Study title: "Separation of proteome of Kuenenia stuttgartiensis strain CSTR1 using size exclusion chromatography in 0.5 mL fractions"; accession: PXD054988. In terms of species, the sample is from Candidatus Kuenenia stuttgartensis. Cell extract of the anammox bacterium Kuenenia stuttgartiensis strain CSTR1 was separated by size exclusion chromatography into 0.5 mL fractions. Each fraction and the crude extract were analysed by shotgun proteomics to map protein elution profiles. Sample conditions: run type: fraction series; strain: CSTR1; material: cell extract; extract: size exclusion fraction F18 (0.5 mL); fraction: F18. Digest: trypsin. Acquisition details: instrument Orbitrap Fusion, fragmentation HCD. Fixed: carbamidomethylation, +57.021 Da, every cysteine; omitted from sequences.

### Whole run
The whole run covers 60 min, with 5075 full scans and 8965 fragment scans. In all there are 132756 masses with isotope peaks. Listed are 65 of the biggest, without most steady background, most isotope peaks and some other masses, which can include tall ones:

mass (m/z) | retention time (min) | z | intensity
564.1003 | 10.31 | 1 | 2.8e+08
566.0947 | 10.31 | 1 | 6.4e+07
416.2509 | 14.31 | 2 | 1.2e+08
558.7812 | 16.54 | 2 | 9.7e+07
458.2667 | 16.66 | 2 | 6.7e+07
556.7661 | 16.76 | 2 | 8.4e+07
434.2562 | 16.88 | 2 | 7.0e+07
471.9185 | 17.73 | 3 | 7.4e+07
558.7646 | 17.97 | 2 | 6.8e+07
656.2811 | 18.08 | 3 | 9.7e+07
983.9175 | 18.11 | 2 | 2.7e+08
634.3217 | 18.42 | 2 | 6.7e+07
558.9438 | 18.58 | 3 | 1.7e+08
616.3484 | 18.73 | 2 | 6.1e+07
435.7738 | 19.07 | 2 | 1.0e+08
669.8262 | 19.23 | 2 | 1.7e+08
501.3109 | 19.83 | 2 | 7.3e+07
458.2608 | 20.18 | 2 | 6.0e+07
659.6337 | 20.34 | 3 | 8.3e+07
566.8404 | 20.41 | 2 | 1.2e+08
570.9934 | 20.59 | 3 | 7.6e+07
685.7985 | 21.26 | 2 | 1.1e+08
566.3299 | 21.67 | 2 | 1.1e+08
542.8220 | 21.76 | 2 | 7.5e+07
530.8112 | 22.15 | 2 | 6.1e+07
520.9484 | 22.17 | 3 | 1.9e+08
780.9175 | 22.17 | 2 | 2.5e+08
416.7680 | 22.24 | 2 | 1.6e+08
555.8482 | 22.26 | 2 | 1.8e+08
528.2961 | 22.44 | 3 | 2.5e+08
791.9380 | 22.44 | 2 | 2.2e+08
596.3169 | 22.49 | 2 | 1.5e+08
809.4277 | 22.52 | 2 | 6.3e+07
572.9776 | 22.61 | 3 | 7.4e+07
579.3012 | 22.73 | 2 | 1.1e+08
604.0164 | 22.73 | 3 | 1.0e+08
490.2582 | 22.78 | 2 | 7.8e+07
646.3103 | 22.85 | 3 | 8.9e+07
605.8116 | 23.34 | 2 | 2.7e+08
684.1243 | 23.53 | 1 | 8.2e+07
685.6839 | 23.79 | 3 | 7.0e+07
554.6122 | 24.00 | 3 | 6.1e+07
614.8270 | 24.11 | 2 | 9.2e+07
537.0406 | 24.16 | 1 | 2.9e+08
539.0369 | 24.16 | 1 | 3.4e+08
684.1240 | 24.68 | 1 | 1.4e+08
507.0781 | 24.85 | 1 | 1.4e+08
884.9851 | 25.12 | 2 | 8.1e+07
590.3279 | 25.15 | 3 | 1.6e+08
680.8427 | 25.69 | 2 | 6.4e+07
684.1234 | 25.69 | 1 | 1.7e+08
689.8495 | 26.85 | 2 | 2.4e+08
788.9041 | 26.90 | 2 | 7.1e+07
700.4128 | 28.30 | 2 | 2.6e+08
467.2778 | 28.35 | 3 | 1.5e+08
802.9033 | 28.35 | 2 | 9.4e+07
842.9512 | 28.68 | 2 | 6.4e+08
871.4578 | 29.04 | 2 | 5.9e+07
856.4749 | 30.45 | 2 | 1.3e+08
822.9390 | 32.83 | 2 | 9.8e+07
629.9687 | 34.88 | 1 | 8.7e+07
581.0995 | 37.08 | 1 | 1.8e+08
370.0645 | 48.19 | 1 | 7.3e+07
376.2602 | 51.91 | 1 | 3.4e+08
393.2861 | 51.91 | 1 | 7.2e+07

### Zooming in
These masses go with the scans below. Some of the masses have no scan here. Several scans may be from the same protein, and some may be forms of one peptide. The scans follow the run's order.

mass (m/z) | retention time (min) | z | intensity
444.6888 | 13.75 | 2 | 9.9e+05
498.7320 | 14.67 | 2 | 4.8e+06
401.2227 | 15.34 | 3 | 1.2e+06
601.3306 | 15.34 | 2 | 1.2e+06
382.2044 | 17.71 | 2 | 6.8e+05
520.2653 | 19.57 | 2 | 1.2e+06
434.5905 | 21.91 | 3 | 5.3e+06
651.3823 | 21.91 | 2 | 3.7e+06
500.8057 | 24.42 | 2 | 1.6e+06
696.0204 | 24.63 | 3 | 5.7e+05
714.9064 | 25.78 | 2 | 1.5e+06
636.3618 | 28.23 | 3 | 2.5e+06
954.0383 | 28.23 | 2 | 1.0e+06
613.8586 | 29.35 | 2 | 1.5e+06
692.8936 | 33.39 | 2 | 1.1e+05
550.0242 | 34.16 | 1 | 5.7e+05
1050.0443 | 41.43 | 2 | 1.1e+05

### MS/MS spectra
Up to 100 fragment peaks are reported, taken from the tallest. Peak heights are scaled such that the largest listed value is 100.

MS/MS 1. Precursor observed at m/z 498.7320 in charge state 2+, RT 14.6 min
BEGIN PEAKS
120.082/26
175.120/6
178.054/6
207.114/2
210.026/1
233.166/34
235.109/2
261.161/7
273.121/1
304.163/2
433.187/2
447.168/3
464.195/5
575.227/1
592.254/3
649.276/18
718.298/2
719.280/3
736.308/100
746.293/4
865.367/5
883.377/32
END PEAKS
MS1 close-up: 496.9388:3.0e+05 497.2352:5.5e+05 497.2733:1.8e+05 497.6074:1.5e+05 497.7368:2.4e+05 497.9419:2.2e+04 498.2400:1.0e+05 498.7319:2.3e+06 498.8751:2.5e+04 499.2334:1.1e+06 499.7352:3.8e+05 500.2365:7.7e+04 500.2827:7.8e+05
Fragment matches: 175.120 y1+ +R, 304.163 y2+ +E, 464.195 y3+ +C, 592.254 y4+ +Q, 649.276 y5+ +G, 736.308 y6+ +S, 883.377 y7+ +F, 261.161 b2+ +IF, 447.168 y3-NH3+, 575.227 y4-NH3+, 718.298 y6-H2O+, 719.280 y6-NH3+, 865.367 y7-H2O+, 433.187 y7-H2O++, 233.166 a2+, 207.114 internal FS-CO, 235.109 internal FS, 273.121 internal SGQ, 120.082 Imm-F
Candidates, best first: {"IFSGQCER": "confident"}
Source protein: Homoserine dehydrogenase (hom, Q1Q4Z4, Kuenenia stuttgartiensis)

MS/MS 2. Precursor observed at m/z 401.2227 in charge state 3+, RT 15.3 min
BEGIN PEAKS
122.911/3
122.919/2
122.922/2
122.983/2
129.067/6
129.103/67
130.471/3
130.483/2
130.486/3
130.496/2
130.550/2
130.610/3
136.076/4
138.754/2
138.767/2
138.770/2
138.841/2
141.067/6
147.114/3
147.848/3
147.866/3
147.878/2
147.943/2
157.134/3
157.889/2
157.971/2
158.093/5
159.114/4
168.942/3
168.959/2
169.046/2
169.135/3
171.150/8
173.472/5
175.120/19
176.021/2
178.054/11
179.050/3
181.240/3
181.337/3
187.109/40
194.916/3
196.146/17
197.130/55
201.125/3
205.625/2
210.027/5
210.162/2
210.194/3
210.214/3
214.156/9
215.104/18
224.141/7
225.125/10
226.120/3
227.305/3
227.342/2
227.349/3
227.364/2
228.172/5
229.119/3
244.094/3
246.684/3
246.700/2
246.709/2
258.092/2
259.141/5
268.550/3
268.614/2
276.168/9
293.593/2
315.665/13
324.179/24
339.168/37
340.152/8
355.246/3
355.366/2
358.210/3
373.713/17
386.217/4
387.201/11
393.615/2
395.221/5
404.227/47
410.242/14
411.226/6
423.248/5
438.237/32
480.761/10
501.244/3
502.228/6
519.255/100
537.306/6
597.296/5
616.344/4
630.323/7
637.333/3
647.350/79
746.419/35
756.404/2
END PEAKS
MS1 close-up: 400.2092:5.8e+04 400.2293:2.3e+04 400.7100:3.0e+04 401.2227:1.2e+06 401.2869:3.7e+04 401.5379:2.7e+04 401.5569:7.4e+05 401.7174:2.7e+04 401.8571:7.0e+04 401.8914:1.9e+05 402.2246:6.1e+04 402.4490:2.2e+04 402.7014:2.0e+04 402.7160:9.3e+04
Fragment matches: 175.120 y1+ +R, 276.168 y2+ +T, 404.227 y3+ +Q, 519.255 y4+ +D, 647.350 y5+ +K, 324.179 y5++, 746.419 y6+ +V, 373.713 y6++, 423.248 y7++ +V, 480.761 y8++ +D, 537.306 y9++ +L, 158.093 y1-NH3+, 259.141 y2-NH3+, 386.217 y3-H2O+, 387.201 y3-NH3+, 501.244 y4-H2O+, 502.228 y4-NH3+, 630.323 y5-NH3+, 315.665 y5-NH3++, 224.141 b2-H2O+, 225.125 b2-NH3+, 339.168 b3-H2O+, 340.152 b3-NH3+, 438.237 b4-H2O+, 214.156 a2+, 395.221 p-H2O+++, 187.109 internal DV-CO, 201.125 internal LD-CO, 215.104 internal DV, 228.172 internal VK, 229.119 internal LD, 244.094 internal DQ
Candidates, best first: {"QLDVVKDQTR": "confident"}
Source protein: Homoserine dehydrogenase (hom, Q1Q4Z4, Kuenenia stuttgartiensis)

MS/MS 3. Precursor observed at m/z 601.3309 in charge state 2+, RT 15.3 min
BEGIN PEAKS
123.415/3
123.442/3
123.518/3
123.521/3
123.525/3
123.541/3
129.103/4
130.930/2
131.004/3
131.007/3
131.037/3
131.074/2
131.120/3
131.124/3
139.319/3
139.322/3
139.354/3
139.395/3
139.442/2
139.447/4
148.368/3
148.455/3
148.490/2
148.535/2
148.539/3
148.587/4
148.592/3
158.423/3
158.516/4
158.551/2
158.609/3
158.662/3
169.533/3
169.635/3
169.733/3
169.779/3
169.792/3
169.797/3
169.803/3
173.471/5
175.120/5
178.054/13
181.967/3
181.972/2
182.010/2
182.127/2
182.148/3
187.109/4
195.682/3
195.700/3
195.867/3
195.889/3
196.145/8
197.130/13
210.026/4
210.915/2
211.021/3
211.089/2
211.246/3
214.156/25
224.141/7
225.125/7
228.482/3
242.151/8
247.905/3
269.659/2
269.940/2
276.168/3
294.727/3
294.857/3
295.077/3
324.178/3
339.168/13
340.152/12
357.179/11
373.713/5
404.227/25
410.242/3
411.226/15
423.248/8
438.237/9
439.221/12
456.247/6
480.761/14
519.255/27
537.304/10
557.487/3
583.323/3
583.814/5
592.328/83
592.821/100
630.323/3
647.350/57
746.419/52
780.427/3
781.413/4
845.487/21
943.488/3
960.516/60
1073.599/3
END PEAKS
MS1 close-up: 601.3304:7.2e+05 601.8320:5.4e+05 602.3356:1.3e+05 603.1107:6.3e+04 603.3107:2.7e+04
The same neutral mass as scan 2, in a different charge state and at about the same time. Shared peaks include scan 2's y4+, y5+, y5++, y6+, y6++, y7++, y8++ and y9++.
Fragment matches: 175.120 y1+ +R, 276.168 y2+ +T, 404.227 y3+ +Q, 519.255 y4+ +D, 647.350 y5+ +K, 324.178 y5++, 746.419 y6+ +V, 373.713 y6++, 845.487 y7+ +V, 423.248 y7++, 960.516 y8+ +D, 480.761 y8++, 1073.599 y9+ +L, 537.304 y9++, 242.151 b2+ +QL, 357.179 b3+ +D, 456.247 b4+ +V, 630.323 y5-NH3+, 943.488 y8-NH3+, 224.141 b2-H2O+, 225.125 b2-NH3+, 339.168 b3-H2O+, 340.152 b3-NH3+, 438.237 b4-H2O+, 439.221 b4-NH3+, 780.427 b7-H2O+, 781.413 b7-NH3+, 214.156 a2+, 592.328 p-H2O++, 592.821 p-NH3++
Candidates, best first: {"QLDVVKDQTR": "confident"}
Source protein: Homoserine dehydrogenase (hom, Q1Q4Z4, Kuenenia stuttgartiensis)

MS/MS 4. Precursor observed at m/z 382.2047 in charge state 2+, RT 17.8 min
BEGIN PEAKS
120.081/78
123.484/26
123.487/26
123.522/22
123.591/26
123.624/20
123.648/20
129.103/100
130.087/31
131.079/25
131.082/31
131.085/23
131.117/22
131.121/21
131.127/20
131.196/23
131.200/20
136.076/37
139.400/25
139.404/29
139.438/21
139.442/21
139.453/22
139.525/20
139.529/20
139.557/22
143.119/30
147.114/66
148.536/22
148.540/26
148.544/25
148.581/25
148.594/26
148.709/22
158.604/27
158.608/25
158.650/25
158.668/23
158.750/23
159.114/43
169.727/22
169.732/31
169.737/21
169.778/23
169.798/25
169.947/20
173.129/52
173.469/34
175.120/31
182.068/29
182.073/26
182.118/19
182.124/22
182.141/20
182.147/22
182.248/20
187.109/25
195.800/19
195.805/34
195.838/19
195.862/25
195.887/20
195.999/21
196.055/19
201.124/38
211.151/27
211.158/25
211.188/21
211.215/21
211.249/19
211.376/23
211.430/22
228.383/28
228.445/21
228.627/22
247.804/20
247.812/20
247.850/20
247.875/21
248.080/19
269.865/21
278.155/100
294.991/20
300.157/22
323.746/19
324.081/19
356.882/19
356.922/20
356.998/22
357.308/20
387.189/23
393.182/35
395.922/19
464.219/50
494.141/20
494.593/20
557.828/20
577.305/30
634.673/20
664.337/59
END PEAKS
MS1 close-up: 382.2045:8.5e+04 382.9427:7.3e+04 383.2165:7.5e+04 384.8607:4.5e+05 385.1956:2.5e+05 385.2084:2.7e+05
Fragment matches: 147.114 y1+ +K, 278.155 y2+ +M, 393.182 y3+ +D, 464.219 y4+ +A, 577.305 y5+ +I, 664.337 y6+ +S, 187.109 b2+ +VS, 129.103 y1-H2O+, 130.087 y1-NH3+, 159.114 a2+
Candidates, best first: {"VSIADMK": "confident"}
Source protein: Homoserine dehydrogenase (hom, Q1Q4Z4, Kuenenia stuttgartiensis)

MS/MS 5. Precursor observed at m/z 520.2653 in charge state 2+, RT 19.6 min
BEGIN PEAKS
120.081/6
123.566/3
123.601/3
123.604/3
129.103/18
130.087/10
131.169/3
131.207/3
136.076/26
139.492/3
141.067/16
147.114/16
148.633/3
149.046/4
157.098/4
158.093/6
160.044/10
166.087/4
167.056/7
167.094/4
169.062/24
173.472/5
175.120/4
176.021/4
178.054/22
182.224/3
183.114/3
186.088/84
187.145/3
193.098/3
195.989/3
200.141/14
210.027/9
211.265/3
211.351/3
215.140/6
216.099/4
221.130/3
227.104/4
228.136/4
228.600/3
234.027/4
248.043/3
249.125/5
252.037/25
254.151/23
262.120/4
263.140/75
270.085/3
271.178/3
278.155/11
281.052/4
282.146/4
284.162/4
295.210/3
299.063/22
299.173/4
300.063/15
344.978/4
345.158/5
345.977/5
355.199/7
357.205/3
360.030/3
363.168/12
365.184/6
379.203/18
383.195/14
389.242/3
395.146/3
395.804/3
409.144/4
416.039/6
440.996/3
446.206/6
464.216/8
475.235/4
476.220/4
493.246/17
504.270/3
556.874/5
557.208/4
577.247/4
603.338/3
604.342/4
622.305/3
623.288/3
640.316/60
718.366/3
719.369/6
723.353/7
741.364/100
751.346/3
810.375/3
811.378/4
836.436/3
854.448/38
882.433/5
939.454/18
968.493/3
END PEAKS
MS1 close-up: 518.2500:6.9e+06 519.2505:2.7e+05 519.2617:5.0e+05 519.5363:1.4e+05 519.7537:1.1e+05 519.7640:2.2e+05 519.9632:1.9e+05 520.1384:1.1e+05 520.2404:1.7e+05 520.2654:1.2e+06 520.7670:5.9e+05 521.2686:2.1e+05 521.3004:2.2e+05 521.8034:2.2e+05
Fragment matches: 147.114 y1+ +K, 278.155 y2+ +M, 379.203 y3+ +T, 493.246 y4+ +N, 640.316 y5+ +F, 741.364 y6+ +T, 854.448 y7+ +I, 968.493 y8+ +N, 186.088 b2+ +AN, 299.173 b3+ +I, 129.103 y1-H2O+, 130.087 y1-NH3+, 475.235 y4-H2O+, 476.220 y4-NH3+, 622.305 y5-H2O+, 623.288 y5-NH3+, 723.353 y6-H2O+, 836.436 y7-H2O+, 169.062 b2-NH3+, 282.146 b3-NH3+, 383.195 b4-NH3+, 158.093 a2+, 271.178 a3+, 187.145 internal IT-CO, 200.141 internal NI-CO, 215.140 internal IT, 216.099 internal NT, 221.130 internal TF-CO, 228.136 internal NI, 249.125 internal TF, 262.120 internal FN, 345.158 internal TFN-H2O, 363.168 internal TFN, 464.216 internal TFNT, 120.081 Imm-F
Candidates, best first: {"ANITFNTMK": "confident"}
Source protein: Homoserine dehydrogenase (hom, Q1Q4Z4, Kuenenia stuttgartiensis)

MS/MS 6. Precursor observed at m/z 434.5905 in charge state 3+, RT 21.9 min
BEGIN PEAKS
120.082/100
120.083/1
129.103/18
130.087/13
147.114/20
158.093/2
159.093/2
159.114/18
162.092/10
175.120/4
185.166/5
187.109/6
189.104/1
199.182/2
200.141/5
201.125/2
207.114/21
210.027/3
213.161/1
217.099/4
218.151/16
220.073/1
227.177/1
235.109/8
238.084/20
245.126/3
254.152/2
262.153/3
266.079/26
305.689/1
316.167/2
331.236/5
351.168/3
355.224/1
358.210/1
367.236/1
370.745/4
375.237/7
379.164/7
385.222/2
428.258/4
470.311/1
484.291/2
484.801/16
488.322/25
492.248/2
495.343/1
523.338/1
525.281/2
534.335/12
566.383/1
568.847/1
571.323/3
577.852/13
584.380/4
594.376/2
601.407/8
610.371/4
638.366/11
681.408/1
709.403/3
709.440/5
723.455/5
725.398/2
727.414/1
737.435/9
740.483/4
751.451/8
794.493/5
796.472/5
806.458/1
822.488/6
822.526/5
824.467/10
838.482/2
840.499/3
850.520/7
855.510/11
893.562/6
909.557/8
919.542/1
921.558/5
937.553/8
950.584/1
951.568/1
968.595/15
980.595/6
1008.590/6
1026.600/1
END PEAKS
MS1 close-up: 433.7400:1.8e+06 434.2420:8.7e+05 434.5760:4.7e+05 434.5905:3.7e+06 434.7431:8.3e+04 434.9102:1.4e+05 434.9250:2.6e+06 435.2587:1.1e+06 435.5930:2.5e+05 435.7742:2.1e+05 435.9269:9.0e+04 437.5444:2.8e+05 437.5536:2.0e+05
Fragment matches: 147.114 y1+ +K, 218.151 y2+ +A, 331.236 y3+ +L, 584.380 y6+ +PGV, 740.483 y7+ +R, 370.745 y7++, 855.510 y8+ +D, 428.258 y8++, 968.595 y9+ +I, 484.801 y9++, 534.335 y10++ +V, 577.852 y11++ +S, 235.109 b2+ +FS, 129.103 y1-H2O+, 130.087 y1-NH3+, 200.141 y2-H2O+, 201.125 y2-NH3+, 723.455 y7-NH3+, 838.482 y8-NH3+, 950.584 y9-H2O+, 951.568 y9-NH3+, 568.847 y11-H2O++, 217.099 b2-H2O+, 316.167 b3-H2O+, 207.114 a2+, 159.114 internal SV-CO, 185.166 internal VI-CO, 187.109 internal SV, 213.161 internal VI, 254.152 internal PGV, 367.236 internal PGVL, 385.222 internal IDR, 484.291 internal VIDR, 120.082 Imm-F
Candidates, best first: {"FSVIDRPGVLAK": "confident"}
Source protein: Homoserine dehydrogenase (hom, Q1Q4Z4, Kuenenia stuttgartiensis)

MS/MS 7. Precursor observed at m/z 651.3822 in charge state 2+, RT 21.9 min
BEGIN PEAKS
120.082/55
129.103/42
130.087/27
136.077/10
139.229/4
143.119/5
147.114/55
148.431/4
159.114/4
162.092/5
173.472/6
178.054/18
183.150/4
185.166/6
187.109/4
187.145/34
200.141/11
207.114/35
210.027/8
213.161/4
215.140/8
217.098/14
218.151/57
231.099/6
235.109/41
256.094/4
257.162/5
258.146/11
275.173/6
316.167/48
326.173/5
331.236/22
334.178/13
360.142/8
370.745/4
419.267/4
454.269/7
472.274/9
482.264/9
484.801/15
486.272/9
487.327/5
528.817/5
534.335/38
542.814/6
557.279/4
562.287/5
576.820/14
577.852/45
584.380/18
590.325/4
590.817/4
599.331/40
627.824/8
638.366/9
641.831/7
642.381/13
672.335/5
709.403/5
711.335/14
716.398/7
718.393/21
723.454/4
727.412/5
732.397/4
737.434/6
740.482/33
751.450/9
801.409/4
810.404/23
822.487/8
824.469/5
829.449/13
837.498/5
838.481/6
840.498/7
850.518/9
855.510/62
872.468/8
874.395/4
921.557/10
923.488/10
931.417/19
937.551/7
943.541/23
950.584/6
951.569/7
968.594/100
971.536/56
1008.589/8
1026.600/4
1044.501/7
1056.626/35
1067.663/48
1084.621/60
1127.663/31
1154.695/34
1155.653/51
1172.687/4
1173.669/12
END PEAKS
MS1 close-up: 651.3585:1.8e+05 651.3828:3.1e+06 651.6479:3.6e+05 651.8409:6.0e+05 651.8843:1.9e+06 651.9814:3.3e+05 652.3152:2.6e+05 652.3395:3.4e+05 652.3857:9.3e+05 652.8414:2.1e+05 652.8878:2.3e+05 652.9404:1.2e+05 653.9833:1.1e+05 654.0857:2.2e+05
Same neutral mass as scan 6, at another charge and at about the same time. Recurring here: that scan's y6+, y7+, y7++, y8+, y9+, y9++, y10++ and y11++.
Fragment matches: 147.114 y1+ +K, 218.151 y2+ +A, 331.236 y3+ +L, 487.327 y5+ +GV, 584.380 y6+ +P, 740.482 y7+ +R, 370.745 y7++, 855.510 y8+ +D, 968.594 y9+ +I, 484.801 y9++, 1067.663 y10+ +V, 534.335 y10++, 1154.695 y11+ +S, 577.852 y11++, 235.109 b2+ +FS, 334.178 b3+ +V, 562.287 b5+ +ID, 718.393 b6+ +R, 872.468 b8+ +PG, 971.536 b9+ +V, 486.272 b9++, 1084.621 b10+ +L, 542.814 b10++, 1155.653 b11+ +A, 129.103 y1-H2O+, 130.087 y1-NH3+, 200.141 y2-H2O+, 723.454 y7-NH3+, 837.498 y8-H2O+, 838.481 y8-NH3+, 950.584 y9-H2O+, 951.569 y9-NH3+, 217.098 b2-H2O+, 316.167 b3-H2O+, 207.114 a2+, 943.541 a9+, 1056.626 a10+, 1127.663 a11+, 642.381 p-H2O++, 159.114 internal SV-CO, 185.166 internal VI-CO, 187.109 internal SV, 213.161 internal VI, 120.082 Imm-F
Candidates, best first: {"FSVIDRPGVLAK": "confident"}
Source protein: Homoserine dehydrogenase (hom, Q1Q4Z4, Kuenenia stuttgartiensis)

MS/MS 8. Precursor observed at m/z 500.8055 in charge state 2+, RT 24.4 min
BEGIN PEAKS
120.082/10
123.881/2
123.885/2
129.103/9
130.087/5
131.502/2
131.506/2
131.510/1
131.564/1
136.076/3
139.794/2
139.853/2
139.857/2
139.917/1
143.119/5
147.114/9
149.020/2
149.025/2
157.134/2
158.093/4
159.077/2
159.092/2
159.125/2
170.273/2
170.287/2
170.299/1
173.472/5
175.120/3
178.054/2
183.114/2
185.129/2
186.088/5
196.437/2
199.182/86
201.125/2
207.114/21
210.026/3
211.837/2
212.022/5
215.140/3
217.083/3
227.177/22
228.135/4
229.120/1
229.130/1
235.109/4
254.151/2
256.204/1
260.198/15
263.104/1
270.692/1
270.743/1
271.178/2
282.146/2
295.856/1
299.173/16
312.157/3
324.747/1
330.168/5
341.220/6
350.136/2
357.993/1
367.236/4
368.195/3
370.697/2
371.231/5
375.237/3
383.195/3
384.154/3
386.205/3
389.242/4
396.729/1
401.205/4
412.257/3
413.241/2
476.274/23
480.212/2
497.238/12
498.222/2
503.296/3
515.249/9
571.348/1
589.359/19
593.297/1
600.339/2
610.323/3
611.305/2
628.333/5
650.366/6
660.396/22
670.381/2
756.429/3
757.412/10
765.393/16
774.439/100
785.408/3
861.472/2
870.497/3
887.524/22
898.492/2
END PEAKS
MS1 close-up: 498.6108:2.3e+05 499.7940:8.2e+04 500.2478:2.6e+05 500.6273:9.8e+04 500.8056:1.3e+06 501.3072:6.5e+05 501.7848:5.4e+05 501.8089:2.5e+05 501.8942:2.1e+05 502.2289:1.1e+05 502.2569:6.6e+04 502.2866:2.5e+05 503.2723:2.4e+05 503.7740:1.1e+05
Fragment matches: 147.114 y1+ +K, 260.198 y2+ +I, 389.242 y3+ +E, 476.274 y4+ +S, 589.359 y5+ +L, 660.396 y6+ +A, 774.439 y7+ +N, 887.524 y8+ +L, 227.177 b2+ +LL, 341.220 b3+ +N, 412.257 b4+ +A, 129.103 y1-H2O+, 130.087 y1-NH3+, 371.231 y3-H2O+, 571.348 y5-H2O+, 756.429 y7-H2O+, 757.412 y7-NH3+, 870.497 y8-NH3+, 199.182 a2+, 157.134 internal AL-CO, 158.093 internal NA-CO, 183.114 internal LS-H2O, 185.129 internal AL, 186.088 internal NA, 201.125 internal LS, 217.083 internal SE, 228.135 internal LN, 299.173 internal LNA, 312.157 internal LSE-H2O, 330.168 internal LSE, 386.205 internal NALS, 401.205 internal ALSE
Candidates, best first: {"LLNALSEIK": "confident"}
Source protein: Homoserine dehydrogenase (hom, Q1Q4Z4, Kuenenia stuttgartiensis)

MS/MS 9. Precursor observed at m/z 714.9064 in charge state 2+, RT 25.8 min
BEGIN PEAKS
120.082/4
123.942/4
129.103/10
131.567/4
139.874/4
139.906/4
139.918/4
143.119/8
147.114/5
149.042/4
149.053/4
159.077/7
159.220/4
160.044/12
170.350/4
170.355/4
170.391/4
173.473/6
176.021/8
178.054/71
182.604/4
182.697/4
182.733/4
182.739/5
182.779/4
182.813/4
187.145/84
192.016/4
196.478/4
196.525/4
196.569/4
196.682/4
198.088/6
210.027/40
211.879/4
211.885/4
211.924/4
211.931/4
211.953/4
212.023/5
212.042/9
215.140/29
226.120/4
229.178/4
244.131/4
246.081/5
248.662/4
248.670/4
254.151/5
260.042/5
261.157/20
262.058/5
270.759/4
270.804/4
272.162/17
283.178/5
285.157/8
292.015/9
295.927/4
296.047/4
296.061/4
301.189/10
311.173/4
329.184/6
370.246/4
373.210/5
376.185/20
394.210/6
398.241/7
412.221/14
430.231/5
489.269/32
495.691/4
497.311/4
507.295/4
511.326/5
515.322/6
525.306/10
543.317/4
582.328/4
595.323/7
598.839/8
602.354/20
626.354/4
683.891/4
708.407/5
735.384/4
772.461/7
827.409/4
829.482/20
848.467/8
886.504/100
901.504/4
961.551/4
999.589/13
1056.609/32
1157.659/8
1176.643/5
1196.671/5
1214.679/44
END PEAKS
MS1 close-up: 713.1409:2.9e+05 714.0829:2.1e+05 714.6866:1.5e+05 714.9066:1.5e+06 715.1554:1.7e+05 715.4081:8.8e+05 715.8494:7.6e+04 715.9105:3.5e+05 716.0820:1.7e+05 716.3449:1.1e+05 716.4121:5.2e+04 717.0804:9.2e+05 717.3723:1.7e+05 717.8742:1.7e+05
Fragment matches: no ion series assigned
Candidates, best first: no confident match

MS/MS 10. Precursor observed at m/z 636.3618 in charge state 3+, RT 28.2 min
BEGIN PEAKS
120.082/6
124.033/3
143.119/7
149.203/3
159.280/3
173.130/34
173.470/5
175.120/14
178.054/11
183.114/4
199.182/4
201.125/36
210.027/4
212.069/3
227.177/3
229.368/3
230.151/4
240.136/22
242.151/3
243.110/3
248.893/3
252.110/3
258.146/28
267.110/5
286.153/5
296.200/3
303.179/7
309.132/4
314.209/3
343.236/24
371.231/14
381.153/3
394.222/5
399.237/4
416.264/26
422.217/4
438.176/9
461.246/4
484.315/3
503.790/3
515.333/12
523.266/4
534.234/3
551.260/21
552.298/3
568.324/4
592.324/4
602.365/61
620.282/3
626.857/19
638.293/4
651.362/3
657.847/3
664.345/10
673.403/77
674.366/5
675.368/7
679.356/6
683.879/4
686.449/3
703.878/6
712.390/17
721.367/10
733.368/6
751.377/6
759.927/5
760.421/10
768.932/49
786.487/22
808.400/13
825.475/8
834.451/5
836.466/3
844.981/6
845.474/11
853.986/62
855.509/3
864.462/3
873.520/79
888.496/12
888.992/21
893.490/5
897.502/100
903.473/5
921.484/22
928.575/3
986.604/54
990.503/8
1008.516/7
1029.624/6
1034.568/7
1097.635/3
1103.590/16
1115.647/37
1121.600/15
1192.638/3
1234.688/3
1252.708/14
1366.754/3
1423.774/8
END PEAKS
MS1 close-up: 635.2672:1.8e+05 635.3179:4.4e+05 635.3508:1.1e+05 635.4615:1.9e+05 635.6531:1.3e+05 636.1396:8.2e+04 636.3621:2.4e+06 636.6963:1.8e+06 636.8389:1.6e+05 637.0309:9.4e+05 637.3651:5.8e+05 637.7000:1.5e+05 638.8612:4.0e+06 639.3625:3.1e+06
Fragment matches: 175.120 y1+ +R, 303.179 y2+ +Q, 416.264 y3+ +I, 515.333 y4+ +V, 602.365 y5+ +S, 673.403 y6+ +A, 786.487 y7+ +I, 873.520 y8+ +S, 986.604 y9+ +I, 1115.647 y10+ +E, 1252.708 y11+ +H, 626.857 y11++, 1366.754 y12+ +N, 683.879 y12++, 1423.774 y13+ +G, 712.390 y13++, 768.932 y14++ +L, 825.475 y15++ +I, 853.986 y16++ +G, 897.502 y17++ +S, 201.125 b2+ +IS, 258.146 b3+ +G, 371.231 b4+ +I, 484.315 b5+ +L, 921.484 b9+, 461.246 b9++, 1034.568 b10+ +I, 1121.600 b11+ +S, 1234.688 b12+ +I, 286.153 y2-NH3+, 399.237 y3-NH3+, 855.509 y8-H2O+, 1097.635 y10-H2O+, 675.368 y12-NH3++, 703.878 y13-NH3++, 759.927 y14-H2O++, 760.421 y14-NH3++, 844.981 y16-H2O++, 845.474 y16-NH3++, 888.496 y17-H2O++, 888.992 y17-NH3++, 183.114 b2-H2O+, 240.136 b3-H2O+, 903.473 b9-H2O+, 1103.590 b11-H2O+, 552.298 b11-H2O++, 173.130 a2+, 230.151 a3+, 343.236 a4+, 893.490 a9+, 199.182 internal IL-CO, 227.177 internal IL, 242.151 internal IQ, 252.110 internal NH, 267.110 internal HE, 296.200 internal ISI-H2O, 309.132 internal GNH, 314.209 internal ISI, 381.153 internal NHE, 422.217 internal LGNH, 438.176 internal GNHE
Candidates, best first: {"ISGILGNHEISIASVIQR": "confident"}
Source protein: Homoserine dehydrogenase (hom, Q1Q4Z4, Kuenenia stuttgartiensis)

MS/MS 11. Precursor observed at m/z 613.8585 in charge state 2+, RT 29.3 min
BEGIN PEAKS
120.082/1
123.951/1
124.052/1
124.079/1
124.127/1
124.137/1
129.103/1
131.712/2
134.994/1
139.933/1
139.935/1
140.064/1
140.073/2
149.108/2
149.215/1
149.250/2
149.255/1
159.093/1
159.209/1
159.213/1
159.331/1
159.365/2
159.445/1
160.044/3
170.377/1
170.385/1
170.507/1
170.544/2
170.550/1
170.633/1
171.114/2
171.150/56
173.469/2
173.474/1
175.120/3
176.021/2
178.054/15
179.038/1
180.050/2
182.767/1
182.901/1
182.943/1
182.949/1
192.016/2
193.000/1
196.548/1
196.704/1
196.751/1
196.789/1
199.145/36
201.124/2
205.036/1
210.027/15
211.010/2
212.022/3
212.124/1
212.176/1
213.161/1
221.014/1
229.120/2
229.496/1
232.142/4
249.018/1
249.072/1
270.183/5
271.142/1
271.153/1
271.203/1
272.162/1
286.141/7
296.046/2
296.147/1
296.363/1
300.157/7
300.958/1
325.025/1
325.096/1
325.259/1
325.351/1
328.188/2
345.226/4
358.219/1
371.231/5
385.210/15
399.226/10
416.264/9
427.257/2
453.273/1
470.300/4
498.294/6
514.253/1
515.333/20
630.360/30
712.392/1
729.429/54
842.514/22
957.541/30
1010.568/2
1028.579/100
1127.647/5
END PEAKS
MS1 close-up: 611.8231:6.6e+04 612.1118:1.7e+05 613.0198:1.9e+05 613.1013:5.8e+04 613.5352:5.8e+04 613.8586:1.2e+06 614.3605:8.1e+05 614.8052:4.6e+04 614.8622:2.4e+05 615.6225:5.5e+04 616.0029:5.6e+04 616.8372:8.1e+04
Fragment matches: 175.120 y1+ +R, 232.142 y2+ +G, 345.226 y3+ +L, 416.264 y4+ +A, 515.333 y5+ +V, 630.360 y6+ +D, 729.429 y7+ +V, 842.514 y8+ +I, 957.541 y9+ +D, 1028.579 y10+ +A, 1127.647 y11+ +V, 199.145 b2+ +VV, 270.183 b3+ +A, 385.210 b4+ +D, 498.294 b5+ +I, 712.392 b7+ +VD, 1010.568 y10-H2O+, 171.150 a2+, 470.300 a5+, 171.114 internal VA, 201.124 internal DI-CO, 213.161 internal IV, 229.120 internal DI, 286.141 internal VAD, 300.157 internal ADI, 328.188 internal DIV, 399.226 internal VADI, 427.257 internal IVDV
Candidates, best first: {"VVADIVDVALGR": "confident"}
Source protein: Homoserine dehydrogenase (hom, Q1Q4Z4, Kuenenia stuttgartiensis)

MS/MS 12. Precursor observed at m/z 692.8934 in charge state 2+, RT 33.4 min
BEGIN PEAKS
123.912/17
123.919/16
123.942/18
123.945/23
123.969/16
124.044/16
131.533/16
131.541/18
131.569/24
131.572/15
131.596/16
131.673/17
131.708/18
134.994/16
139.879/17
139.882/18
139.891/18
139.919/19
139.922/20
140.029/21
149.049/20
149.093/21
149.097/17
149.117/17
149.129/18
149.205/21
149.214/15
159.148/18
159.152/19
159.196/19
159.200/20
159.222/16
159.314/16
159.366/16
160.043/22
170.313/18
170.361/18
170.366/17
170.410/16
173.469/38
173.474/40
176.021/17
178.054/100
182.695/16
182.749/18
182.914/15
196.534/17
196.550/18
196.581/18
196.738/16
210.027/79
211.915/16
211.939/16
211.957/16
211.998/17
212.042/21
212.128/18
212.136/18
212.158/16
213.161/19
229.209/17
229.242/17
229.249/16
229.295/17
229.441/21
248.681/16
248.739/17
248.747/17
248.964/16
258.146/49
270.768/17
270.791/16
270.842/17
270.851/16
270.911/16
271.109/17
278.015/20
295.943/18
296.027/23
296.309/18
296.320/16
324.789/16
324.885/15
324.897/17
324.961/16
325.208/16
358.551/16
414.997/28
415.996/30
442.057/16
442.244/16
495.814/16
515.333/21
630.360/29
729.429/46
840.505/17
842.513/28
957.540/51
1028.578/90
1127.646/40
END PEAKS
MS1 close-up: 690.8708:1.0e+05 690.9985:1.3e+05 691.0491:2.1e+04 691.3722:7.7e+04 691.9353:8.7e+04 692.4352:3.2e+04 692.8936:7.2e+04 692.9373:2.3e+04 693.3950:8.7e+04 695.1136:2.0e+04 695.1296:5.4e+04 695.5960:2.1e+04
Relative to scan 11, the neutral mass is about 158.07 Da heavier. The peaks in common include scan 11's y5+, y6+, y7+, y8+, y9+, y10+ and y11+.
Fragment matches: 515.333 y5+, 630.360 y6+ +D, 729.429 y7+ +V, 842.513 y8+ +I, 957.540 y9+ +D, 1028.578 y10+ +A, 1127.646 y11+ +V, 258.146 b3+ +SAV
Candidates, best first: {"SAVVADIVDVALGR": "confident"}
Source protein: Homoserine dehydrogenase (hom, Q1Q4Z4, Kuenenia stuttgartiensis)

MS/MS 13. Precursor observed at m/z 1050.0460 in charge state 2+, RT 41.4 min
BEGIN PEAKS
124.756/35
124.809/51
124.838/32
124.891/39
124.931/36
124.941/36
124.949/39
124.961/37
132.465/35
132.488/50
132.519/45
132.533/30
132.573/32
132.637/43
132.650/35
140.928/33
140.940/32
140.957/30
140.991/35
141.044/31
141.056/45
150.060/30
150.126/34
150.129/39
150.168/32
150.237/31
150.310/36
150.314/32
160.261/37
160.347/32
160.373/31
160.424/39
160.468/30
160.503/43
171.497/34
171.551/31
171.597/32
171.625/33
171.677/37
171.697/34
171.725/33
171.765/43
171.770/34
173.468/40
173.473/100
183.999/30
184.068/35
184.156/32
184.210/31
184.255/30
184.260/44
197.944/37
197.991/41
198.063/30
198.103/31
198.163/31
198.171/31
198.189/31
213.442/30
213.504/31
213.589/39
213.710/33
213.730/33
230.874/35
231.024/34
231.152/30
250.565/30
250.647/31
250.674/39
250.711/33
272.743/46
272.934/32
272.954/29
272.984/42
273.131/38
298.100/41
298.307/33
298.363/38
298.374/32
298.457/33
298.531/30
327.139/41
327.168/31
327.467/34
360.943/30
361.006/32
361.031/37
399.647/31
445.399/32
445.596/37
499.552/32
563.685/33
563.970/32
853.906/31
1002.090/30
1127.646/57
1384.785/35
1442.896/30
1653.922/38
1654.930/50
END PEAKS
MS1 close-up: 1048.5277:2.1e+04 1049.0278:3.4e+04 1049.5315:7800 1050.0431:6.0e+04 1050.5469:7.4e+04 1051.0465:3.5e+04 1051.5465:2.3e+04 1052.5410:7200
Fragment matches: 1127.646 y11+, 1384.785 y14+ +SAV, 1653.922 y17+ +PTA, 1654.930 y17+ 13C
Candidates, best first: {"GAGEMPTASAVVADIVDVALGR": "tentative"}
Source protein: Homoserine dehydrogenase (hom, Q1Q4Z4, Kuenenia stuttgartiensis), if the peptide is right

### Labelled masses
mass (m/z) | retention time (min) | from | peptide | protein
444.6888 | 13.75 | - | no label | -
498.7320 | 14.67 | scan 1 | IFSGQCER | hom
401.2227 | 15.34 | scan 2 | QLDVVKDQTR | hom
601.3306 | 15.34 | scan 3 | QLDVVKDQTR | hom
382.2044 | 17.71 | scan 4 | VSIADMK | hom
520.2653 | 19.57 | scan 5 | ANITFNTMK | hom
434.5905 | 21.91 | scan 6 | FSVIDRPGVLAK | hom
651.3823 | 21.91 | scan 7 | FSVIDRPGVLAK | hom
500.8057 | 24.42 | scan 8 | LLNALSEIK | hom
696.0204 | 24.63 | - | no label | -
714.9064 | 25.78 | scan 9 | no label | -
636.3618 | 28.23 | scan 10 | ISGILGNHEISIASVIQR | hom
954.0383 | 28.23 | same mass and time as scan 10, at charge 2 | ISGILGNHEISIASVIQR | hom
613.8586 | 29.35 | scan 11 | VVADIVDVALGR | hom
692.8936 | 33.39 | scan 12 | SAVVADIVDVALGR | hom
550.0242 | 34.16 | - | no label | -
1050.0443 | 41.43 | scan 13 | GAGEMPTASAVVADIVDVALGR (uncertain) | hom, if the peptide is right

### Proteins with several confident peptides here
- Scans 1, 2, 3, 4, 5, 6, 7, 8, 10, 11 and 12: 9 peptides of Homoserine dehydrogenase (hom, Q1Q4Z4, Kuenenia stuttgartiensis). These scans cover residues 309-346, 356-385 and 407-425 of its 431 residues. Scan 13 may belong here too.